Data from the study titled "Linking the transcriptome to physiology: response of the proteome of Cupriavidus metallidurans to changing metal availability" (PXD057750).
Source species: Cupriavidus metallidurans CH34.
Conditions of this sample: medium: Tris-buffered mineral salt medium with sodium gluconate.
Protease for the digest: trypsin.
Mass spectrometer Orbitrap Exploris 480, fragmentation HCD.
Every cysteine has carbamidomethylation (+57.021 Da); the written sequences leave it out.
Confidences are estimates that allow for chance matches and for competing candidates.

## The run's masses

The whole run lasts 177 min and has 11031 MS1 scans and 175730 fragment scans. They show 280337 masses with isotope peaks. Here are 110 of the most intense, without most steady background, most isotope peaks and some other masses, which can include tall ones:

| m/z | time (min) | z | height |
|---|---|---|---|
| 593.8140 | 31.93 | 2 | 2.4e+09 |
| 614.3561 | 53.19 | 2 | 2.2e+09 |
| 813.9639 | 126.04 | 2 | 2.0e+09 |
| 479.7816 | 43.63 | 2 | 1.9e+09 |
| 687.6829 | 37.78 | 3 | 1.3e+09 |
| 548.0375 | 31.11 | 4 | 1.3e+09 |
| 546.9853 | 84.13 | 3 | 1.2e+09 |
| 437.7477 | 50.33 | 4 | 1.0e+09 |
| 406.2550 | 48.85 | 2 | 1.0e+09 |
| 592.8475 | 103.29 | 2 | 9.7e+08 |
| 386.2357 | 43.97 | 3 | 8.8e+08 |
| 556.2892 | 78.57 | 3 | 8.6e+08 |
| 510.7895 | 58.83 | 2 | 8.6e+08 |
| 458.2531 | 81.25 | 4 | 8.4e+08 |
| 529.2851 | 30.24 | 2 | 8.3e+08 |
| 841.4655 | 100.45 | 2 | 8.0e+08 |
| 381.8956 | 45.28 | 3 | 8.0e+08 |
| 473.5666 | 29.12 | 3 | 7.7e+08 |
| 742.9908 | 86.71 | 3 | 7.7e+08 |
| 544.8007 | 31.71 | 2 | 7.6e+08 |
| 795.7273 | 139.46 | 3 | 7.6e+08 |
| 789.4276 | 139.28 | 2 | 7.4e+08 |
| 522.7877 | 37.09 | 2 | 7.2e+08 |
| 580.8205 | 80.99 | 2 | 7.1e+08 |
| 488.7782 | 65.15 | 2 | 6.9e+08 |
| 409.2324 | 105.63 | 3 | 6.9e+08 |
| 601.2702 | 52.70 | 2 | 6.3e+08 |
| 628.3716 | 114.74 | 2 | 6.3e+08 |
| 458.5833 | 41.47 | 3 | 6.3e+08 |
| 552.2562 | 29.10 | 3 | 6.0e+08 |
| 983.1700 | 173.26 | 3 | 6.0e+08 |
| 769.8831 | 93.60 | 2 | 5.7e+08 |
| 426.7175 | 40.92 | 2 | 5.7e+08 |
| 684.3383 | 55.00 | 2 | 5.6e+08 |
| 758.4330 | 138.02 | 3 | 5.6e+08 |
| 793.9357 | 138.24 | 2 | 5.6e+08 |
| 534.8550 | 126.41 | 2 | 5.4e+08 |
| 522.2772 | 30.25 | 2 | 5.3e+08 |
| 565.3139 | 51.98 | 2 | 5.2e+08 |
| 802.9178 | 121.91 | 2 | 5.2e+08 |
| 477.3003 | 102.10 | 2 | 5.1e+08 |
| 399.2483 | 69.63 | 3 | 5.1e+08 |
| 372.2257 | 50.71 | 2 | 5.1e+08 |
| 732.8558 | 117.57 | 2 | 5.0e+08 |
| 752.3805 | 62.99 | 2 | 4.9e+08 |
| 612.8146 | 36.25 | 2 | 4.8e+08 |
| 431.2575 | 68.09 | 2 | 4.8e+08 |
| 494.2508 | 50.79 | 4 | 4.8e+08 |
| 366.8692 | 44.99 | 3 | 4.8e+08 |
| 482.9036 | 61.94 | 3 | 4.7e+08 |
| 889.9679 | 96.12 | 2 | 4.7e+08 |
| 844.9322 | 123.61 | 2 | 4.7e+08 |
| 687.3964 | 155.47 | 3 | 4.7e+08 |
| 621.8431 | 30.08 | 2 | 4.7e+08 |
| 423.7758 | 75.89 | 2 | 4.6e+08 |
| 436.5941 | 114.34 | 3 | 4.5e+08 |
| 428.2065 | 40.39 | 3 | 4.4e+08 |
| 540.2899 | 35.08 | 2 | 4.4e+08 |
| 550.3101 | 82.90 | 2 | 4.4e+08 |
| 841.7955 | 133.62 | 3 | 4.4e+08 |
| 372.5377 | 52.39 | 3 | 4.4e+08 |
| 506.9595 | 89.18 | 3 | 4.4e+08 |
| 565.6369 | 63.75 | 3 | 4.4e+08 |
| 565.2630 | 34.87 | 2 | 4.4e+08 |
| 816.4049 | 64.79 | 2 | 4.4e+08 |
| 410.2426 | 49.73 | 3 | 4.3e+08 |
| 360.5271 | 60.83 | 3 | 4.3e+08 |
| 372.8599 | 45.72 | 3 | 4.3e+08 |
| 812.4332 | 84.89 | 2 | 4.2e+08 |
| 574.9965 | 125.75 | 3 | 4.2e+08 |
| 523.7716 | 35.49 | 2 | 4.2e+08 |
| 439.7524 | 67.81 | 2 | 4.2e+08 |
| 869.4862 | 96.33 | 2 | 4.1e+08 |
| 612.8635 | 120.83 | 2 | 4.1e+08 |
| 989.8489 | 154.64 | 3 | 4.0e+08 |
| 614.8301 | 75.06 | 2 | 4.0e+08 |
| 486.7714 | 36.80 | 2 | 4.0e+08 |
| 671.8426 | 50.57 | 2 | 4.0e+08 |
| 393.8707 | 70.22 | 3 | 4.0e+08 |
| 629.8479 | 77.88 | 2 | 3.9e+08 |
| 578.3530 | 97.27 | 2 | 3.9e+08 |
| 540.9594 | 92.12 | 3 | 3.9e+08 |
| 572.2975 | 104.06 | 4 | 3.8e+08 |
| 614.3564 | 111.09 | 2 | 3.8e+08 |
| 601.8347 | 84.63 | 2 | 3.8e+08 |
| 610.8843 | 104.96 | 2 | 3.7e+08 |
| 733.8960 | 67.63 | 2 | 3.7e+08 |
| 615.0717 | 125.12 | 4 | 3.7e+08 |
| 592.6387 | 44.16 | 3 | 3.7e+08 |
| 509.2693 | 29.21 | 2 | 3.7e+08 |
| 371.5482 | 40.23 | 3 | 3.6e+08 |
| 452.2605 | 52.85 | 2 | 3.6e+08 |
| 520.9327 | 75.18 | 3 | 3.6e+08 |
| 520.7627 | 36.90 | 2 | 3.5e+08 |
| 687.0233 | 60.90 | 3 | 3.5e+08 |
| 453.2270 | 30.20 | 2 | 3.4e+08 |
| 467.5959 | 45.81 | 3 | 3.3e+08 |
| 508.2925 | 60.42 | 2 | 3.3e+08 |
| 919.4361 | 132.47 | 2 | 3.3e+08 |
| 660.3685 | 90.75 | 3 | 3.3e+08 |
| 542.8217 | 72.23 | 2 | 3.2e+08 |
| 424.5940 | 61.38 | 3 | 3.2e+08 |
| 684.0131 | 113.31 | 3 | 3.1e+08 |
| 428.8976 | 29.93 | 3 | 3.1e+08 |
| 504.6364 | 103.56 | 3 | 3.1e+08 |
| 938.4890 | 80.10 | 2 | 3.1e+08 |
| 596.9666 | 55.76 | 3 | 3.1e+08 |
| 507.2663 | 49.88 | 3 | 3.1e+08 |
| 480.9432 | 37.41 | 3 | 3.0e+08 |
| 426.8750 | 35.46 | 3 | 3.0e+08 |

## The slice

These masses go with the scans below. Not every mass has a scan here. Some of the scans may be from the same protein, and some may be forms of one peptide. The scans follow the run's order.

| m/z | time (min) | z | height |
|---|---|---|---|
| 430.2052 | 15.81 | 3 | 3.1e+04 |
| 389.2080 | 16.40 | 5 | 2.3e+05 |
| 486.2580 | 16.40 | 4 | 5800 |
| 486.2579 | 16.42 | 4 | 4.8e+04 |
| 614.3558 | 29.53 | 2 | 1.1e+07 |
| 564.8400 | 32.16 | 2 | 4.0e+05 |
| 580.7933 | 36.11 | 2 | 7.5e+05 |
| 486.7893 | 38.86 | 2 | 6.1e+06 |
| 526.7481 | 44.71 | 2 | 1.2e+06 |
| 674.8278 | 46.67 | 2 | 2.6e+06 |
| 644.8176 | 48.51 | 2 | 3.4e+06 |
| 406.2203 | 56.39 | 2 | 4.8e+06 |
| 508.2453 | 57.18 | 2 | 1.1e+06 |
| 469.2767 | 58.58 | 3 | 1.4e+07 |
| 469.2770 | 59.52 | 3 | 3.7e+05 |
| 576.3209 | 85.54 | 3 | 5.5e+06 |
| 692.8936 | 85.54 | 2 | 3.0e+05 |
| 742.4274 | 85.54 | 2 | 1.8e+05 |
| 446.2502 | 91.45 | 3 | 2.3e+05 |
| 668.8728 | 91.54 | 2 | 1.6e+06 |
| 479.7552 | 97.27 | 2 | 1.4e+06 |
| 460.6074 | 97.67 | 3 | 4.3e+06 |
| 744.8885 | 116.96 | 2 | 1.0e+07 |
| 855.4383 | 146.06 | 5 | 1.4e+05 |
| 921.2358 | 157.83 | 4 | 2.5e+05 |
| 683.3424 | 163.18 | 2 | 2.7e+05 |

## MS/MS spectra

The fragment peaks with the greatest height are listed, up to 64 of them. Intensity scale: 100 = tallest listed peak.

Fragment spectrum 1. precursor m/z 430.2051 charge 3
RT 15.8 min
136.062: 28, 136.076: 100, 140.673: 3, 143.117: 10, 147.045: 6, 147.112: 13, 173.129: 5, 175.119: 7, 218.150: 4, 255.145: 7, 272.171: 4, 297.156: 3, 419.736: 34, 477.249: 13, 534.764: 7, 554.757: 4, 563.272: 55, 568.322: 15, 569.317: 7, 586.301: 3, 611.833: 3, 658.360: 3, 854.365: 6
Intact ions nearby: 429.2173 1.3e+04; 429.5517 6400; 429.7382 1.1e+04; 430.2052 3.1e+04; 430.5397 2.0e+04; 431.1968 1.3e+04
Best match: YGDDNRPAQPR [99%]
Source protein: Dual-specificity RNA pseudouridine synthase RluF (rsuA1, Q1LNG1)
Fragment matches:
immonium Y 136.076
y10++ 563.272
y7++ 419.736
y5+ 568.322
y8++ 477.249
y9++ 534.764
y2-NH3+ 255.145
y1+ 175.119
y2+ 272.171
y10-NH3++ 554.757
int(PAQ) 297.156

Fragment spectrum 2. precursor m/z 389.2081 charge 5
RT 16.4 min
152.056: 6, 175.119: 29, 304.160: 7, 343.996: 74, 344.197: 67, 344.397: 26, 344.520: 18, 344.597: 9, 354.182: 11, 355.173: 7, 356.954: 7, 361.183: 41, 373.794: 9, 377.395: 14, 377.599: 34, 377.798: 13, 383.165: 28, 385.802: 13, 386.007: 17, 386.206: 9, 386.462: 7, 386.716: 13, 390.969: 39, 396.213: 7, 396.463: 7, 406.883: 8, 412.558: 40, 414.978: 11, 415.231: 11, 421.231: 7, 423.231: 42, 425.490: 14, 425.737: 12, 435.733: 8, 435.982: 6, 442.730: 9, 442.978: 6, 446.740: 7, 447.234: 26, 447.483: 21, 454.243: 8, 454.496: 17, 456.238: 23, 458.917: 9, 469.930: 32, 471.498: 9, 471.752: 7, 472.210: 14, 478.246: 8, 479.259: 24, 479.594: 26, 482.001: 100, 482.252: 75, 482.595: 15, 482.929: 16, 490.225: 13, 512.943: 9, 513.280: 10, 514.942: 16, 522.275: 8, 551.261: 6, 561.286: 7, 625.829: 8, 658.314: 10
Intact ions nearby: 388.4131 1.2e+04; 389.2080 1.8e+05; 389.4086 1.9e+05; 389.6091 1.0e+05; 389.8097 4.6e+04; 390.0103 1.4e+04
Best match: [Gln->pyro-Glu]-QDRPARPARPRPAEGER [99%]
Source protein: Dual-specificity RNA pseudouridine synthase RluF (rsuA1, Q1LNG1)
Fragment matches:
y15^5 343.996
y15^5 isotope 344.197
y3+ 361.183
y11+++ 412.558
y1+ 175.119
b3+ 383.165
y8-H2O++ 447.234
y15^5 2nd isotope 344.397
y8++ 456.238
b9+++ 344.520
precursor-NH3^5 isotope 386.007
y4-H2O+ 472.210
precursor-NH3^5 385.802
y4+ 490.225
b6++ 354.182
y6+ 658.314
y15^5 3rd isotope 344.597
precursor-NH3^5 2nd isotope 386.206
int(RPAE) 454.243
a3+ 355.173
y2+ 304.160
b5+ 551.261

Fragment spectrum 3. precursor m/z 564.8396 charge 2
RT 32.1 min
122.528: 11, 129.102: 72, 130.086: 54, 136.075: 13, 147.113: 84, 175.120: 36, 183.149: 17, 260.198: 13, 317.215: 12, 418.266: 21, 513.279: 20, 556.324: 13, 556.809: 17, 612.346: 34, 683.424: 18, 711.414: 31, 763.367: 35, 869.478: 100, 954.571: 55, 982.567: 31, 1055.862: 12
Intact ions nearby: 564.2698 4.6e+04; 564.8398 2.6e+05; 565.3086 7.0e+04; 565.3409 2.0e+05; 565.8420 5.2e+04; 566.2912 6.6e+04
Best match: RVQEVVTGIK [99%]
Source protein: Dual-specificity RNA pseudouridine synthase RluF (rsuA1, Q1LNG1)
Fragment matches:
b8+ 869.478
y1+ 147.113
y1-H2O+ 129.102
a9+ 954.571
y1-NH3+ 130.086
b5+ 612.346
b9+ 982.567
b6+ 711.414
y4+ 418.266
b4+ 513.279
a6+ 683.424
y2+ 260.198
precursor-NH3++ 556.324
y3+ 317.215

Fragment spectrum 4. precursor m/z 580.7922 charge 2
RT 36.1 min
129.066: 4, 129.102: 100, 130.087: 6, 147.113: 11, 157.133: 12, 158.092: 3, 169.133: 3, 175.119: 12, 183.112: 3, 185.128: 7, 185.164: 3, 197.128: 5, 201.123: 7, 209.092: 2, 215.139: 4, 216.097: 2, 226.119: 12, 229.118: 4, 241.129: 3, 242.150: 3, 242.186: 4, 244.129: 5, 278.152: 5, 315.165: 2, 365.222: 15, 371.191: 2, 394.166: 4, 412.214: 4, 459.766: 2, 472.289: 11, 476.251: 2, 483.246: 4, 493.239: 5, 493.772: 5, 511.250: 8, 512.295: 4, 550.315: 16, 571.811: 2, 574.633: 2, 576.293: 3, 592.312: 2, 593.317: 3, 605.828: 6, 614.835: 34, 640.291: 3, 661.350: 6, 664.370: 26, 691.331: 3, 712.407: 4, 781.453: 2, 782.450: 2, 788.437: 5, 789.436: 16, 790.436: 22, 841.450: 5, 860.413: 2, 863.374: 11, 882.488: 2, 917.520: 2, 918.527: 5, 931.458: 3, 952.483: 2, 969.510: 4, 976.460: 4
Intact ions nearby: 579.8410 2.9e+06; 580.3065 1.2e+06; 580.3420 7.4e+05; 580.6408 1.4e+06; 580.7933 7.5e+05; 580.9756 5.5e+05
Best match: ALIGDDSNVEK [90%]
Source protein: Dual-specificity RNA pseudouridine synthase RluF (rsuA1, Q1LNG1)
Fragment matches:
y1-H2O+ 129.102
a2+ 157.133
y8+ 863.374
y1+ 147.113
b2+ 185.128
y1-NH3+ 130.087
y9+ 976.460
y6+ 691.331
y5+ 576.293
Likely co-fragmented peptide: GAIKPVSQVMK/2 at m/z 579.34, with b2+ 129.066, b3+ 242.150, y2+ 278.152, y5+ 592.312, b8+ 781.453, y7+ 788.437

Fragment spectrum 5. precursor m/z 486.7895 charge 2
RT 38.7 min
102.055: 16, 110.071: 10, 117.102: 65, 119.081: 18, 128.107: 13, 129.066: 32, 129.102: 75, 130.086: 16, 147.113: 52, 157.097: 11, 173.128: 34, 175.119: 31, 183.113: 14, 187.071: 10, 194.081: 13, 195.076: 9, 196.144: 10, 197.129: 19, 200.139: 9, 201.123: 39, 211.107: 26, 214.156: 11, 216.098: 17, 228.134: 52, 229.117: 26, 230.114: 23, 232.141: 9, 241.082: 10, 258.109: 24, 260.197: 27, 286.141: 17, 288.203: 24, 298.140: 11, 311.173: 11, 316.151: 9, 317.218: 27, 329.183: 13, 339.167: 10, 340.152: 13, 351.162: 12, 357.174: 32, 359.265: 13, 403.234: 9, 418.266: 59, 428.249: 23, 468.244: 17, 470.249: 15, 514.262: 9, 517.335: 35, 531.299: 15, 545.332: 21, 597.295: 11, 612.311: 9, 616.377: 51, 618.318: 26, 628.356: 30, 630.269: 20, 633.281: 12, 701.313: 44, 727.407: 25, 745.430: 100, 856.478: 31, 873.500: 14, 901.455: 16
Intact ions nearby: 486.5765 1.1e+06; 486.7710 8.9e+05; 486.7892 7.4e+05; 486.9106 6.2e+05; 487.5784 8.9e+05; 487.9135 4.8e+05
Against scan 3, the neutral mass is about 156.10 Da lighter. The peaks in common include that scan's y1+, y2+, y3+ and y4+. Shifted by that mass: scan 3's b4+ to 357.174 (b3+ here).
Best match: VQEVVTGIK [99%]
Source protein: Dual-specificity RNA pseudouridine synthase RluF (rsuA1, Q1LNG1)
Fragment matches:
y1-H2O+ 129.102
y4+ 418.266
y1+ 147.113
b2+ 228.134
y4-NH3++ 201.123
y5+ 517.335
b3+ 357.174
y8-NH3+ 856.478
y3+ 317.218
y2+ 260.197
b2-NH3+ 211.107
y8-H2O++ 428.249
y1-NH3+ 130.086
immonium E 102.055
y8+ 873.500
a3+ 329.183
b3-NH3+ 340.152
b3-H2O+ 339.167
a2+ 200.139

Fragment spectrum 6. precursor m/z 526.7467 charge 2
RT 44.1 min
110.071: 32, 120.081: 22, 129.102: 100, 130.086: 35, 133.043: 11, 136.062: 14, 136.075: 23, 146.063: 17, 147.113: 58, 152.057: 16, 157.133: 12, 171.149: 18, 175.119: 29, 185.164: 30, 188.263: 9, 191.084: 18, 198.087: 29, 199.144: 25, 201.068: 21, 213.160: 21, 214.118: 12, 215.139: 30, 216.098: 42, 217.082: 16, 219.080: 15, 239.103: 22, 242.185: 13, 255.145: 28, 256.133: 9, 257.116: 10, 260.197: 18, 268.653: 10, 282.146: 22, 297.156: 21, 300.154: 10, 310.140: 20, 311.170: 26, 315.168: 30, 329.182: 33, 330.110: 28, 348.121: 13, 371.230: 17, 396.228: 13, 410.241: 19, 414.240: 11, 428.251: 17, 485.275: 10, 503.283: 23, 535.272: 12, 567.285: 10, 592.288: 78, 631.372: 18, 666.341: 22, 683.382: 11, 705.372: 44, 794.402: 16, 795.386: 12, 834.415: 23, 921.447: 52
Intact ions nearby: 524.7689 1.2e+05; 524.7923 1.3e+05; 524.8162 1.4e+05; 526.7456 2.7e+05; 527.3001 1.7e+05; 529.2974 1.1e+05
Best match: MSELGLCSR [99%]
Source protein: Dual-specificity RNA pseudouridine synthase RluF (rsuA1, Q1LNG1)
Fragment matches:
y5+ 592.288
y8+ 921.447
y6+ 705.372
y1+ 175.119
b3-H2O+ 330.110
y7+ 834.415
int(ELG-H2O) 282.146
b2-H2O+ 201.068
a2+ 191.084
b2+ 219.080
b3+ 348.121
immonium C(cam) 133.043
int(ELG) 300.154

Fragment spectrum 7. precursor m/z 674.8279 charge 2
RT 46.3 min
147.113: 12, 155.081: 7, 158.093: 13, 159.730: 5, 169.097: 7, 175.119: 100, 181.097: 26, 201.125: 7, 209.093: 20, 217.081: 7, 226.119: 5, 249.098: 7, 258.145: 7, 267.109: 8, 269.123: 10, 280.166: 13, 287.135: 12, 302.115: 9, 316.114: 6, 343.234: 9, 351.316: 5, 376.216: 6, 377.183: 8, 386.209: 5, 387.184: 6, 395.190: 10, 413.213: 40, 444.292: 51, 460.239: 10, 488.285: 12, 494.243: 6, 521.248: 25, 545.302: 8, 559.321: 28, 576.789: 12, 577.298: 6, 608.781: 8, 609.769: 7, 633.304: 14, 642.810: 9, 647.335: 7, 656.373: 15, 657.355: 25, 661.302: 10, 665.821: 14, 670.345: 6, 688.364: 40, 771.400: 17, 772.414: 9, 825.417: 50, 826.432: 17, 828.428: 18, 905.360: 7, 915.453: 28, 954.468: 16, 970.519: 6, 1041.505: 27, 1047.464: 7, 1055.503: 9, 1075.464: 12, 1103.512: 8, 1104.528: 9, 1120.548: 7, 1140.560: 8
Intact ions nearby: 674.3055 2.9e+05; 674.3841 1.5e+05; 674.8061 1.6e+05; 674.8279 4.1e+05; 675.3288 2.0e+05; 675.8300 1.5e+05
Best match: [Gln->pyro-Glu]-QPVSEHEDGLVR [99%]
Source protein: Dual-specificity RNA pseudouridine synthase RluF (rsuA1, Q1LNG1)
Fragment matches:
y1+ 175.119
y4+ 444.292
y7+ 825.417
y7++ 413.213
y6+ 688.364
y5+ 559.321
y9+ 1041.505
a2+ 181.097
y9++ 521.248
b2+ 209.093
y8+ 954.468
precursor-H2O++ 665.821
y1-NH3+ 158.093
a3+ 280.166
b10+ 1075.464
b6+ 661.302
b4+ 395.190
b4-H2O+ 377.183
int(EH) 267.109
y10+ 1140.560
int(EH-H2O) 249.098
int(SE) 217.081
b8+ 905.360
y6-H2O+ 670.345

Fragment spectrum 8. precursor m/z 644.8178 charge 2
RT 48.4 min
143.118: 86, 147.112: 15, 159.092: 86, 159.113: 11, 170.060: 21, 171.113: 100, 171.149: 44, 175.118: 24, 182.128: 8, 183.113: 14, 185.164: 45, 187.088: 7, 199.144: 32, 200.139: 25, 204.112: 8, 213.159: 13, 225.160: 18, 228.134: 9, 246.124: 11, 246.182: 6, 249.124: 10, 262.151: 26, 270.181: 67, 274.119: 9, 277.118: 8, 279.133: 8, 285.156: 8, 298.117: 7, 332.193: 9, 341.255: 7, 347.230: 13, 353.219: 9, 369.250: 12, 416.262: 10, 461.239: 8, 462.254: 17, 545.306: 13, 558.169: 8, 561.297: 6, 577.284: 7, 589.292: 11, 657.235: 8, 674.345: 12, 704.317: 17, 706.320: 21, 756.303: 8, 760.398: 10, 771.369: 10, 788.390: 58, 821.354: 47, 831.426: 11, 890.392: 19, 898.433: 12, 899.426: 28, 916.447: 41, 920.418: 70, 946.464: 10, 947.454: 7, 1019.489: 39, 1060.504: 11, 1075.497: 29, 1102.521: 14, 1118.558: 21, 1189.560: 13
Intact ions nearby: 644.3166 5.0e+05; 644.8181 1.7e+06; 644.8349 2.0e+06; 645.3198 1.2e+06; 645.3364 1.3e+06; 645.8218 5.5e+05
Best match: VSWQNEEQLR [99%]
Source protein: Dual-specificity RNA pseudouridine synthase RluF (rsuA1, Q1LNG1)
Fragment matches:
immonium W 159.092
y6+ 788.390
y7+ 916.447
y7-NH3+ 899.426
y1+ 175.118
y8+ 1102.521
y4+ 545.306
y9+ 1189.560
y5+ 674.345
y7-H2O+ 898.433
a2+ 159.113
y6-NH3+ 771.369
y3+ 416.262

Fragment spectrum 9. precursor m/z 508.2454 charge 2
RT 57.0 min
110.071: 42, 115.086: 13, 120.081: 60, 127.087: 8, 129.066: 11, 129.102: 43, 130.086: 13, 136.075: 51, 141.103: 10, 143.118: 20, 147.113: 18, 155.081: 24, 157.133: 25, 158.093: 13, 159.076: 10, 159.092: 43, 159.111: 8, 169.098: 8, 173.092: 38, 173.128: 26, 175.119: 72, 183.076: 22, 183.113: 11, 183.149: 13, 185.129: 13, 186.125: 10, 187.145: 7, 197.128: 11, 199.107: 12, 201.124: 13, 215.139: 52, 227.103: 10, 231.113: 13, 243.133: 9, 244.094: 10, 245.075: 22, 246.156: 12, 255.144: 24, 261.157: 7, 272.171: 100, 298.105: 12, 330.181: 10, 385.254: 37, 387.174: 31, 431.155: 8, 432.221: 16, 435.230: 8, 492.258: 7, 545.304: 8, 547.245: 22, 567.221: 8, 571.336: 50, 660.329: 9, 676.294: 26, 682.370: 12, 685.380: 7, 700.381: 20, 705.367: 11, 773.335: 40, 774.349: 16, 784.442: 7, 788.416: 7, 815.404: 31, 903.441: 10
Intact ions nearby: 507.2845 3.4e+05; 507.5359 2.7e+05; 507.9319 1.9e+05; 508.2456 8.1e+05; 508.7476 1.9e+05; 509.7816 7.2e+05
Best match: EADEWIPR [99%]
Source protein: Dual-specificity RNA pseudouridine synthase RluF (rsuA1, Q1LNG1)
Fragment matches:
y2+ 272.171
y1+ 175.119
y4+ 571.336
immonium W 159.092
a2+ 173.092
y3+ 385.254
y6+ 815.404
y2-NH3+ 255.144
b2-H2O+ 183.076
y5+ 700.381
y1-NH3+ 158.093
y5-H2O+ 682.370
b3-H2O+ 298.105
int(DEW) 431.155

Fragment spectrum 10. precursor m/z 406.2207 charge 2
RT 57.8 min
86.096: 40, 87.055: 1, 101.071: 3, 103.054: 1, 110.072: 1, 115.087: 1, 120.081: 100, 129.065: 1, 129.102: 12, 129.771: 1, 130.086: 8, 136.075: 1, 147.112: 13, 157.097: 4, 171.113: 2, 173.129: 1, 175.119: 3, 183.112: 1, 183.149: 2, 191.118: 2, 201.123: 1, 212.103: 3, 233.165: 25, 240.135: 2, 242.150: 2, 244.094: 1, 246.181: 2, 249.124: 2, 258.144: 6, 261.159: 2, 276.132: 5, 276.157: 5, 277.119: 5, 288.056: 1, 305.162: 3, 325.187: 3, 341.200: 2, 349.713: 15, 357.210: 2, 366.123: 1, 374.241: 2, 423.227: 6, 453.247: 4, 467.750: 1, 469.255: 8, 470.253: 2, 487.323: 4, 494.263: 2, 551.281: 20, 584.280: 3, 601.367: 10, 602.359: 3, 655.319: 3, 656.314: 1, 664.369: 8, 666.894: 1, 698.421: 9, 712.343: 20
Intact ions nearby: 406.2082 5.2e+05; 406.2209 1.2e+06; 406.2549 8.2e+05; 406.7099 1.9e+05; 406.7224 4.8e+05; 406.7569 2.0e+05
Best match: FLGAFEK [99%]
Source protein: Dual-specificity RNA pseudouridine synthase RluF (rsuA1, Q1LNG1)
Fragment matches:
immonium F 120.081
immonium L/I 86.096
a2+ 233.165
y5+ 551.281
y1+ 147.112
y1-H2O+ 129.102
y6+ 664.369
y1-NH3+ 130.086
y2-H2O+ 258.144
y3+ 423.227
int(FE) 277.119
y2+ 276.157
int(GA-CO) 101.071
y4+ 494.263
int(LGA) 242.150
b2+ 261.159
int(FE-CO) 249.124
int(LG) 171.113
int(GA) 129.065

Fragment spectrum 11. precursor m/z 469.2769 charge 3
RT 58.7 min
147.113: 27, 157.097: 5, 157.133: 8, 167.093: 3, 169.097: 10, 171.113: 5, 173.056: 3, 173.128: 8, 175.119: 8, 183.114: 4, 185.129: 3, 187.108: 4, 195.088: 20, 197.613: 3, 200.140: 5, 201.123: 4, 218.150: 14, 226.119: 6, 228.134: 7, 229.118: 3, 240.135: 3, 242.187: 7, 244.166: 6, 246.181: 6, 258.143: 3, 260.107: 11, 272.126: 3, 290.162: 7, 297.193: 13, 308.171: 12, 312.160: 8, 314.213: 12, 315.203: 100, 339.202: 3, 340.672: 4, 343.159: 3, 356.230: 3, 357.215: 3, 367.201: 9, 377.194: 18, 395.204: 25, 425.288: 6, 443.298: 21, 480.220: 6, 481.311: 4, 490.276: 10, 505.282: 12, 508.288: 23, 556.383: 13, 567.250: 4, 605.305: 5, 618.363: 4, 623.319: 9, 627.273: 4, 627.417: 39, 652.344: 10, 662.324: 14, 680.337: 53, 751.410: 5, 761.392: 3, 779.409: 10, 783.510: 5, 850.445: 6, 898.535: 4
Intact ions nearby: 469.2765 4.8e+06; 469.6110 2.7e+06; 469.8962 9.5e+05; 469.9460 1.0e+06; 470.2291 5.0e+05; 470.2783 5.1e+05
Best match: HGLSLDGVALKPAK [99%]
Source protein: Dual-specificity RNA pseudouridine synthase RluF (rsuA1, Q1LNG1)
Fragment matches:
y3+ 315.203
b7+ 680.337
y6+ 627.417
y1+ 147.113
b4+ 395.204
b5+ 508.288
y4+ 443.298
b2+ 195.088
b4-H2O+ 377.194
y2+ 218.150
b7-H2O+ 662.324
y3-H2O+ 297.193
y5+ 556.383
b3+ 308.171
y6++ 314.213
b8+ 779.409
b5-H2O+ 490.276
int(PA) 169.097
a7+ 652.344
b6+ 623.319
b6++ 312.160
int(AL-CO) 157.133
int(GVA) 228.134
b3-H2O+ 290.162
int(LK) 242.187
b9+ 850.445
y4-H2O+ 425.288
y2-H2O+ 200.140
int(GV) 157.097
int(GL) 171.113
a8+ 751.410
b6-H2O+ 605.305
y8+ 783.510
y9+ 898.535
y2-NH3+ 201.123
b7++ 340.672
b8-H2O+ 761.392
int(LD) 229.118
int(DGV) 272.126
int(DGVA) 343.159
int(GLS) 258.143
int(AL) 185.129
int(GLS-H2O) 240.135
int(DG) 173.056
a2+ 167.093

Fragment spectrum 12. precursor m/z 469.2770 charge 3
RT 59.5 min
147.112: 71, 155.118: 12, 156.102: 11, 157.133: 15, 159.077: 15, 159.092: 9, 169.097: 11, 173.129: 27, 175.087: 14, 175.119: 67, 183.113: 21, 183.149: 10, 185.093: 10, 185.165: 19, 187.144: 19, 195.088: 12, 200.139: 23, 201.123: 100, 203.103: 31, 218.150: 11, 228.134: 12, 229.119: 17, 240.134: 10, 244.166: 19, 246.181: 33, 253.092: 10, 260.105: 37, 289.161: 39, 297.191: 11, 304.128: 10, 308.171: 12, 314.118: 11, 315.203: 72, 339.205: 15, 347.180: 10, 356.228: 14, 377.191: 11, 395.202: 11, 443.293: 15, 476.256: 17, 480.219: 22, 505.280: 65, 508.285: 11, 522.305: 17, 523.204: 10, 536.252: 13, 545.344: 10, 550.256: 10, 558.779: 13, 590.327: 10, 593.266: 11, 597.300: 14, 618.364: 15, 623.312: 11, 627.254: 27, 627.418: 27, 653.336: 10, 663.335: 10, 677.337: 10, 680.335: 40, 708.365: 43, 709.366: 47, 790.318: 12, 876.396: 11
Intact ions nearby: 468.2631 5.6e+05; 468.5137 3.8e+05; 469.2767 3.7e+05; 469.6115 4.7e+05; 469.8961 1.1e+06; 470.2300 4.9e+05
The same precursor as scan 11. The peaks in common include scan 11's b5+, b6+, b7+, y1+, y2+, y3+, y4+ and y6+.
Best match: HGLSLDGVALKPAK [99%]
Source protein: Dual-specificity RNA pseudouridine synthase RluF (rsuA1, Q1LNG1)
Fragment matches:
y2-NH3+ 201.123
y3+ 315.203
y1+ 147.112
b7+ 680.335
y6+ 627.418
y2-H2O+ 200.139
y4+ 443.293
b3+ 308.171
b2+ 195.088
y2+ 218.150
b4+ 395.202
y3-H2O+ 297.191
b5+ 508.285
b6+ 623.312
b4-H2O+ 377.191
Likely co-fragmented peptide: NIHDM[Oxidation]YLMQVK/3 at m/z 469.90, with b2+ 228.134, y2+ 246.181, b4+ 480.219, y4+ 505.280, y5+ 618.364, b5+ 627.254, b6+ 790.318

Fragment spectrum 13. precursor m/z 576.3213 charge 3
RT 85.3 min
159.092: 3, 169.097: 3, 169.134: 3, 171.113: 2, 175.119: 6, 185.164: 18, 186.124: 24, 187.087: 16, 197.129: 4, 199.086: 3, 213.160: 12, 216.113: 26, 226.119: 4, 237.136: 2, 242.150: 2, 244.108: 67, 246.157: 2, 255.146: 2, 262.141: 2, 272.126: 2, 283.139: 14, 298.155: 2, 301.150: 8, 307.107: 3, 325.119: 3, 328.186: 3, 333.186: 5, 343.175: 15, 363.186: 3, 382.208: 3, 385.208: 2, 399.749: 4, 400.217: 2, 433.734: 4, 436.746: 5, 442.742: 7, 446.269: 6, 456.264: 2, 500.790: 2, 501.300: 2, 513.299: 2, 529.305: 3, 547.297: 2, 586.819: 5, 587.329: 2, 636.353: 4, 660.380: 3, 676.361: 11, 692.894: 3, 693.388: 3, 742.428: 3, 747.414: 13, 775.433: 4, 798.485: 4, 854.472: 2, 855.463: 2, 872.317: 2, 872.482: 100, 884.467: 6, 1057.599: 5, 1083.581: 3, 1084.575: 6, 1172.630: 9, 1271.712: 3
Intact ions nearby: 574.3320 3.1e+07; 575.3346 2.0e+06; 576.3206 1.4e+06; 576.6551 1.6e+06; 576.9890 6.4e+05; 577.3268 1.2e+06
Best match: GWVLVDGKPVTELGTR [99%]
Source protein: Dual-specificity RNA pseudouridine synthase RluF (rsuA1, Q1LNG1)
Fragment matches:
y8+ 872.482
b2+ 244.108
a2+ 216.113
int(GK) 186.124
int(VL-CO) 185.164
b3+ 343.175
int(VL) 213.160
y6+ 676.361
y11+ 1172.630
int(DGK) 301.150
y4+ 446.269
y1+ 175.119
y10+ 1057.599
y3+ 333.186
y8++ 436.746
y11++ 586.819
y7+ 775.433
y12++ 636.353
int(PV) 197.129
y13++ 692.894
y14++ 742.428
immonium W 159.092
int(LVD) 328.186
int(PV-CO) 169.134
y10++ 529.305
y12+ 1271.712
b8+ 855.463
int(LG) 171.113
y8-H2O+ 854.472
int(VDGK) 400.217
int(LVDG) 385.208
b4+ 456.264
int(VDG) 272.126
y9++ 500.790

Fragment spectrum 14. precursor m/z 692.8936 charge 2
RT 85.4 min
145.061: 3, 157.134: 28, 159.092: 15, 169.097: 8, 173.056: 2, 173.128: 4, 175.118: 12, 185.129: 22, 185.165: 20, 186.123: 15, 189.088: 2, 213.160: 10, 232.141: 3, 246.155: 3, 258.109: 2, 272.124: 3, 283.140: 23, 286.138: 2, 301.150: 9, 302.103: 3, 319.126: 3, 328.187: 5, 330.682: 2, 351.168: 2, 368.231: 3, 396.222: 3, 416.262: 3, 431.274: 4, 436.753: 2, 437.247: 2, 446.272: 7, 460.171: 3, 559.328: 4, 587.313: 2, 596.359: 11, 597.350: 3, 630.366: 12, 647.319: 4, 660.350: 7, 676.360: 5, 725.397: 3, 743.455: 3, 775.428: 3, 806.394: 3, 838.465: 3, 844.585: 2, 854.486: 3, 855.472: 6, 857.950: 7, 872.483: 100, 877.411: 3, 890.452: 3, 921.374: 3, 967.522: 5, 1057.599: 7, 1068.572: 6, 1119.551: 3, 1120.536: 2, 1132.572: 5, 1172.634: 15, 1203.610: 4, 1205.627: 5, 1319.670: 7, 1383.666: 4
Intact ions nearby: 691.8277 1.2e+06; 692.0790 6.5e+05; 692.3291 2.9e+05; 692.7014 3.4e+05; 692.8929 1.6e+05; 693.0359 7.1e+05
Relative to scan 13, this peptide measures about 342.17 Da lighter. The two peak together, so the shorter may have broken off the longer in the ion source. Recurring here: scan 13's y1+, y4+, y6+, y7+, y8+, y10+ and y11+.
Best match: LVDGKPVTELGTR [99%]
Source protein: Dual-specificity RNA pseudouridine synthase RluF (rsuA1, Q1LNG1)
Fragment matches:
y8+ 872.483
a2+ 185.165
y11+ 1172.634
int(GK) 186.123
y1+ 175.118
b2+ 213.160
int(DGK) 301.150
y10+ 1057.599
y4+ 446.272
b3+ 328.187
y6+ 676.360
y7+ 775.428
int(DG-CO) 145.061
int(VDG) 272.124
int(DG) 173.056

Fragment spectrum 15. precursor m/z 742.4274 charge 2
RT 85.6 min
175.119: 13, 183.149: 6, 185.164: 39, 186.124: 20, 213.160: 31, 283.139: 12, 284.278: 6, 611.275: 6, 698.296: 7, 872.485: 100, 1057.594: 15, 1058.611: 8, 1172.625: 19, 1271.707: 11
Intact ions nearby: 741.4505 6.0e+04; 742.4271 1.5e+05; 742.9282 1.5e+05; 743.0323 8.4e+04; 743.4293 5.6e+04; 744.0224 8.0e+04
Against scan 14, the neutral mass is about 99.07 Da heavier. The two peak together, so the shorter may have broken off the longer in the ion source. Shared peaks include that scan's y1+, y8+, y10+ and y11+.
Best match: VLVDGKPVTELGTR [90%]
Source protein: Dual-specificity RNA pseudouridine synthase RluF (rsuA1, Q1LNG1)
Fragment matches:
y8+ 872.485
a2+ 185.164
b2+ 213.160
int(GK) 186.124
y11+ 1172.625
y10+ 1057.594
y1+ 175.119
y12+ 1271.707

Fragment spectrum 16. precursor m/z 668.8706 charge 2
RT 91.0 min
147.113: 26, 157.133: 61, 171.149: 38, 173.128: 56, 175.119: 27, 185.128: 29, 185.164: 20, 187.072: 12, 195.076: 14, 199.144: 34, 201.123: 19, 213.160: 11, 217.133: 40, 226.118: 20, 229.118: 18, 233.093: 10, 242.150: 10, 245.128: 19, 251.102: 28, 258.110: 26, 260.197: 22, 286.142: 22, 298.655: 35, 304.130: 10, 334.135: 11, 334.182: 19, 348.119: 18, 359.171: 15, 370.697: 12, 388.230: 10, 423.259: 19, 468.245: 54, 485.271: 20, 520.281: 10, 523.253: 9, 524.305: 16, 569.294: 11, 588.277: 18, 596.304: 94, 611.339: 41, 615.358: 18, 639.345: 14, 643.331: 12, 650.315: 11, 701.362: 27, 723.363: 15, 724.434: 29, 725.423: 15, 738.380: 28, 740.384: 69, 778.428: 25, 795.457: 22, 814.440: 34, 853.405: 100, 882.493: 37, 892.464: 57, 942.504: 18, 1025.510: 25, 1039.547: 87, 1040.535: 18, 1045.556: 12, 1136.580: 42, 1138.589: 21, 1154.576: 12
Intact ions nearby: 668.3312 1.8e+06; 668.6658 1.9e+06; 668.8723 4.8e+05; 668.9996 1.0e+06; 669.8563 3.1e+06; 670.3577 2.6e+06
Best match: VVLGDLPPGQWR [90%]
Source protein: Dual-specificity RNA pseudouridine synthase RluF (rsuA1, Q1LNG1)
Fragment matches:
y6+ 740.384
a2+ 171.149
b2+ 199.144
y1+ 175.119
y9+ 1025.510
y6-NH3+ 723.363
y6++ 370.697
y5+ 643.331

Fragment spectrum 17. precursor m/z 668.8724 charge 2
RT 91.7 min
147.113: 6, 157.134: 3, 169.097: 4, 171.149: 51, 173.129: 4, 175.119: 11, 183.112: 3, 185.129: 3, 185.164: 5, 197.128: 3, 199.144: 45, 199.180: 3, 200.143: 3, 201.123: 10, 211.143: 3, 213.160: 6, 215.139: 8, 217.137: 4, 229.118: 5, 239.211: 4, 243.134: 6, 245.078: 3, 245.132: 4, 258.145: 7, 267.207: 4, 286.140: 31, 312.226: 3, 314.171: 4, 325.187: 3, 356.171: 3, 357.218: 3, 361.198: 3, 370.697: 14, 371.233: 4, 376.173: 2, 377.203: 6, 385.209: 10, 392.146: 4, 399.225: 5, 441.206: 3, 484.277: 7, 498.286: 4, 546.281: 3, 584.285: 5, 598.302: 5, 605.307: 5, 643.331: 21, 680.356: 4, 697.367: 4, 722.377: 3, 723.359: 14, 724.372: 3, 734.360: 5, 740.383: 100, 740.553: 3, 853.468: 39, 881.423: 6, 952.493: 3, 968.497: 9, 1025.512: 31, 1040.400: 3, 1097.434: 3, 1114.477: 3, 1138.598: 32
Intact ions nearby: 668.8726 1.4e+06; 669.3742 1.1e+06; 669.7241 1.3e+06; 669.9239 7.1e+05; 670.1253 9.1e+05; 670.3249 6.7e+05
The same precursor as scan 16. The peaks in common include scan 16's b2+, y1+, y5+, y6+, y6++ and y9+.
Best match: VVLGDLPPGQWR [99%]
Source protein: Dual-specificity RNA pseudouridine synthase RluF (rsuA1, Q1LNG1)
Fragment matches:
y6+ 740.383
a2+ 171.149
b2+ 199.144
y7+ 853.468
y10+ 1138.598
y9+ 1025.512
int(LGD) 286.140
y5+ 643.331
y6++ 370.697
y6-NH3+ 723.359
y1+ 175.119
int(VLGD) 385.209
int(DL-CO) 201.123
y8+ 968.497
b5+ 484.277
int(VL) 213.160
int(VL-CO) 185.164
int(DL) 229.118
int(LGDL) 399.225
b3+ 312.226
y2+ 361.198
y4+ 546.281
int(LP) 211.143

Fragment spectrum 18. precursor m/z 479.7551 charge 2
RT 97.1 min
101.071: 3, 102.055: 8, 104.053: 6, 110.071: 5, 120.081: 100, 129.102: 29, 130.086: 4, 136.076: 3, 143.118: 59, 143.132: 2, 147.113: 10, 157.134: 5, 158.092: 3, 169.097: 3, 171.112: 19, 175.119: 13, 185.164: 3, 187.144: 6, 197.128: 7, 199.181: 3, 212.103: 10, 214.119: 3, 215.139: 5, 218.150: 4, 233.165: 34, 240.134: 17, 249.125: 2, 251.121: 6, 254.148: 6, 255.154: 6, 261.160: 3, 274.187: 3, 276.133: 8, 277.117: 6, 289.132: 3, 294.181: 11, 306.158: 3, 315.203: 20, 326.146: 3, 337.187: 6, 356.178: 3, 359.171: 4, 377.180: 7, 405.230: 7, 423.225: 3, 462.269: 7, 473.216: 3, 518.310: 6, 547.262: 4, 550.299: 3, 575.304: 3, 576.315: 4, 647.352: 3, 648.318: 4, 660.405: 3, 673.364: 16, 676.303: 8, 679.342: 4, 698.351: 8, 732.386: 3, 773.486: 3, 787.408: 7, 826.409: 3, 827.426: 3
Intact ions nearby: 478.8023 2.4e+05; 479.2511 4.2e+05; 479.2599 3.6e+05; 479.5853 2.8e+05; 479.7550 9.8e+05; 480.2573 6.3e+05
Compared with scan 10, this peptide measures about 147.07 Da heavier. The peaks in common include that scan's b2+. Moved by the same mass: that scan's y1+ to 294.181 (y2+ here), y2+ to 423.225 (y3+ here), y5+ to 698.351 (y6+ here).
Best match: FLGAFEKF [90%]
Source protein: Dual-specificity RNA pseudouridine synthase RluF (rsuA1, Q1LNG1)
Fragment matches:
immonium F 120.081
a2+ 233.165
y2+ 294.181
y6+ 698.351
int(GAF) 276.133
immonium E 102.055
b2+ 261.160
y3+ 423.225
Likely co-fragmented peptide: DRFAGELEIVMR/3 at m/z 479.25, with y1+ 175.119, y2+ 306.158, y3+ 405.230, y4+ 518.310, b5+ 547.262, y5+ 647.352, b6+ 676.303

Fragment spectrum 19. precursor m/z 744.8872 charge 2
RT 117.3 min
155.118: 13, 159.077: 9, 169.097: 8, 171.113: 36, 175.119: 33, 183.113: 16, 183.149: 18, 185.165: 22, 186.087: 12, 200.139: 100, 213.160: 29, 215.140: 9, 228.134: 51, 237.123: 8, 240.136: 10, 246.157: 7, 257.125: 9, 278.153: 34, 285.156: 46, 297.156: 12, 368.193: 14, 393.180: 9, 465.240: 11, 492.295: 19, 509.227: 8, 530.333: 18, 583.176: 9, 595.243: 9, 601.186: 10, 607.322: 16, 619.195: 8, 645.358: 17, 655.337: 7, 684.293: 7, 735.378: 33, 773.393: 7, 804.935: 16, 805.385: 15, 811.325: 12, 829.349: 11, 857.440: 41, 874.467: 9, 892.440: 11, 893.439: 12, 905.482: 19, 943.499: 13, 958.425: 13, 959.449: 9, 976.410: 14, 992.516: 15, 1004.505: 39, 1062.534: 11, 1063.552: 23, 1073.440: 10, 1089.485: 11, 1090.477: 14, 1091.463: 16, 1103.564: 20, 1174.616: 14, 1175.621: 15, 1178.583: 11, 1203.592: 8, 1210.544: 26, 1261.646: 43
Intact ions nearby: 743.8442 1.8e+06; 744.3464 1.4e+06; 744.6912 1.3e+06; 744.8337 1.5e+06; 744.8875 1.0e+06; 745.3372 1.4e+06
Best match: NISAVFPDDLLER [99%]
Source protein: Dual-specificity RNA pseudouridine synthase RluF (rsuA1, Q1LNG1)
Fragment matches:
a2+ 200.139
b2+ 228.134
y11+ 1261.646
y7+ 857.440
y8+ 1004.505
y1+ 175.119
y9+ 1103.564
y4+ 530.333
y5+ 645.358
y10+ isotope 1175.621
b4-H2O+ 368.193
y10+ 1174.616
b3-H2O+ 297.156
b9+ 959.449
Likely co-fragmented peptide: GGTTYAALTSMDASGIQDAFVR/3 at m/z 744.69, with y4+ 492.295, y5+ 607.322, y6+ 735.378, y8+ 905.482, y9+ 992.516, y10+ 1063.552, y11+ 1178.583

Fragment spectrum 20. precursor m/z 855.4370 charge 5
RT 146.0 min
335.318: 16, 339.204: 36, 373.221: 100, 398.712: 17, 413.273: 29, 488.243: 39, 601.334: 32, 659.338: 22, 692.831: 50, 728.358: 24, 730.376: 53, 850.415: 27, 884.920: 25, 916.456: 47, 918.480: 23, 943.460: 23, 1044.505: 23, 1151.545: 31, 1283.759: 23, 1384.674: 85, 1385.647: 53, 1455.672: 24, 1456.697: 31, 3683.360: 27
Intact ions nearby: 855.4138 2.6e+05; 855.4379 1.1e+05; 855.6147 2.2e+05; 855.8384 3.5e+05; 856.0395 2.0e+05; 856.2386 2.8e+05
Best match: VTVLLNKPVGYVSGQAEDGYEPAAVLFAPENQWELDPTR [90%]
Source protein: Dual-specificity RNA pseudouridine synthase RluF (rsuA1, Q1LNG1)
Fragment matches:
y3+ 373.221
y11+ 1384.674
y6+ 730.376
y11++ 692.831
y7+ 916.456
y4+ 488.243
int(PAAV) 339.204
y5+ 601.334
b4+ 413.273
y12++ 728.358
y12+ 1455.672
b12+ 1283.759
y16++ 943.460
y8+ 1044.505

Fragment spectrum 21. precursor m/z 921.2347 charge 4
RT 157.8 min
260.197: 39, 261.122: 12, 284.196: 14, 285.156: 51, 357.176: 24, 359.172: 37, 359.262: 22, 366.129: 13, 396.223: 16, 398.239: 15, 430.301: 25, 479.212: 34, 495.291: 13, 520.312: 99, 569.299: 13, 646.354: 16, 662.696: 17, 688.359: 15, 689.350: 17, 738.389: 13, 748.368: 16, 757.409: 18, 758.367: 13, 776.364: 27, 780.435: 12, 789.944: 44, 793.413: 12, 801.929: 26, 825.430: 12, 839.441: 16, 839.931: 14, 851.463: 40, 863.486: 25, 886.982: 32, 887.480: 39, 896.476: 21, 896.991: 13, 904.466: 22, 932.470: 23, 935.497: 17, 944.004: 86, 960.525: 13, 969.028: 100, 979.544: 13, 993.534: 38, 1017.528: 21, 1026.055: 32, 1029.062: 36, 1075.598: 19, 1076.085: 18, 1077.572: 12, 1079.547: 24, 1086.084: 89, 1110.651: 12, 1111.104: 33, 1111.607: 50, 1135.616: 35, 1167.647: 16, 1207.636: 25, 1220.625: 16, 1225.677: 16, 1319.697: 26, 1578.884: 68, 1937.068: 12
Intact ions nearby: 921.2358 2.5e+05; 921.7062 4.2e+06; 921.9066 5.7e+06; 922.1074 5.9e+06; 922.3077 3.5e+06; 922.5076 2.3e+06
Best match: none found

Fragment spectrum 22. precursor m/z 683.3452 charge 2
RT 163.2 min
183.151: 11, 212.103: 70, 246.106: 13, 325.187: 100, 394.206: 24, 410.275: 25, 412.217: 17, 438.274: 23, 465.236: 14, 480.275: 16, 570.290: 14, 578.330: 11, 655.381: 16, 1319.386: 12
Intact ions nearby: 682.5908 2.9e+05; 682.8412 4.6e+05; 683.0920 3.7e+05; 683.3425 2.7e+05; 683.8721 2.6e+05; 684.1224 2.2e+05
Best match: QPVSEHEDGLVR [40%]
Source protein: Dual-specificity RNA pseudouridine synthase RluF (rsuA1, Q1LNG1), if the peptide is right
Fragment matches:
b3+ 325.187
b4-H2O+ 394.206
b4+ 412.217

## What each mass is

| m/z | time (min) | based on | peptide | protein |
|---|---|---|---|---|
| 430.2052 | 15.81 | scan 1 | YGDDNRPAQPR | rsuA1 |
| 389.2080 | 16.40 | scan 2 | [Gln->pyro-Glu]-QDRPARPARPRPAEGER | rsuA1 |
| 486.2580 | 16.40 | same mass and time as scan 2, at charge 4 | [Gln->pyro-Glu]-QDRPARPARPRPAEGER | rsuA1 |
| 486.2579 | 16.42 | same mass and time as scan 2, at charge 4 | [Gln->pyro-Glu]-QDRPARPARPRPAEGER | rsuA1 |
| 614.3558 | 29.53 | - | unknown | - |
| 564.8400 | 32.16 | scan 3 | RVQEVVTGIK | rsuA1 |
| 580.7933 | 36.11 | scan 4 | ALIGDDSNVEK | rsuA1 |
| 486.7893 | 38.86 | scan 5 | VQEVVTGIK | rsuA1 |
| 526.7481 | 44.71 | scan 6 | MSELGLCSR | rsuA1 |
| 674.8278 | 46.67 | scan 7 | [Gln->pyro-Glu]-QPVSEHEDGLVR | rsuA1 |
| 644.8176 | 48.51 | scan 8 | VSWQNEEQLR | rsuA1 |
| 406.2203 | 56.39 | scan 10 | FLGAFEK | rsuA1 |
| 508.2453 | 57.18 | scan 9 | EADEWIPR | rsuA1 |
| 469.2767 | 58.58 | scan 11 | HGLSLDGVALKPAK | rsuA1 |
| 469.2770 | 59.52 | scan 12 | HGLSLDGVALKPAK | rsuA1 |
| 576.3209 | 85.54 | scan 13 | GWVLVDGKPVTELGTR | rsuA1 |
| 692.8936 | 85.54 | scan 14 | LVDGKPVTELGTR | rsuA1 |
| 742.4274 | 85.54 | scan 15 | VLVDGKPVTELGTR | rsuA1 |
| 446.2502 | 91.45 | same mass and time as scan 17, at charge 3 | VVLGDLPPGQWR | rsuA1 |
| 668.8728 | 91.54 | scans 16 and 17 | VVLGDLPPGQWR | rsuA1 |
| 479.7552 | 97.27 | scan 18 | FLGAFEKF | rsuA1 |
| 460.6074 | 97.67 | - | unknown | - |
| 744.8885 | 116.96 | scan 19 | NISAVFPDDLLER | rsuA1 |
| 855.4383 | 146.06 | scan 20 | VTVLLNKPVGYVSGQAEDGYEPAAVLFAPENQWELDPTR | rsuA1 |
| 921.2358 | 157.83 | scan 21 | unknown | - |
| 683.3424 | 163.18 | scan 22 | QPVSEHEDGLVR (only a guess) | rsuA1, if the peptide is right |

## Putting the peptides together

- Scans 1, 2, 3, 4, 5, 6, 7, 8, 9, 10, 11, 12, 13, 14, 15, 16, 17, 18, 19 and 20: 18 peptides of Dual-specificity RNA pseudouridine synthase RluF (rsuA1, Q1LNG1). These scans cover residues 38-47, 73-89, 116-126, 348-359, 364-372, 374-397, 418-456, 492-502, 520-532, 535-558 and 591-610 of its 610 residues. Scan 22 may belong here too.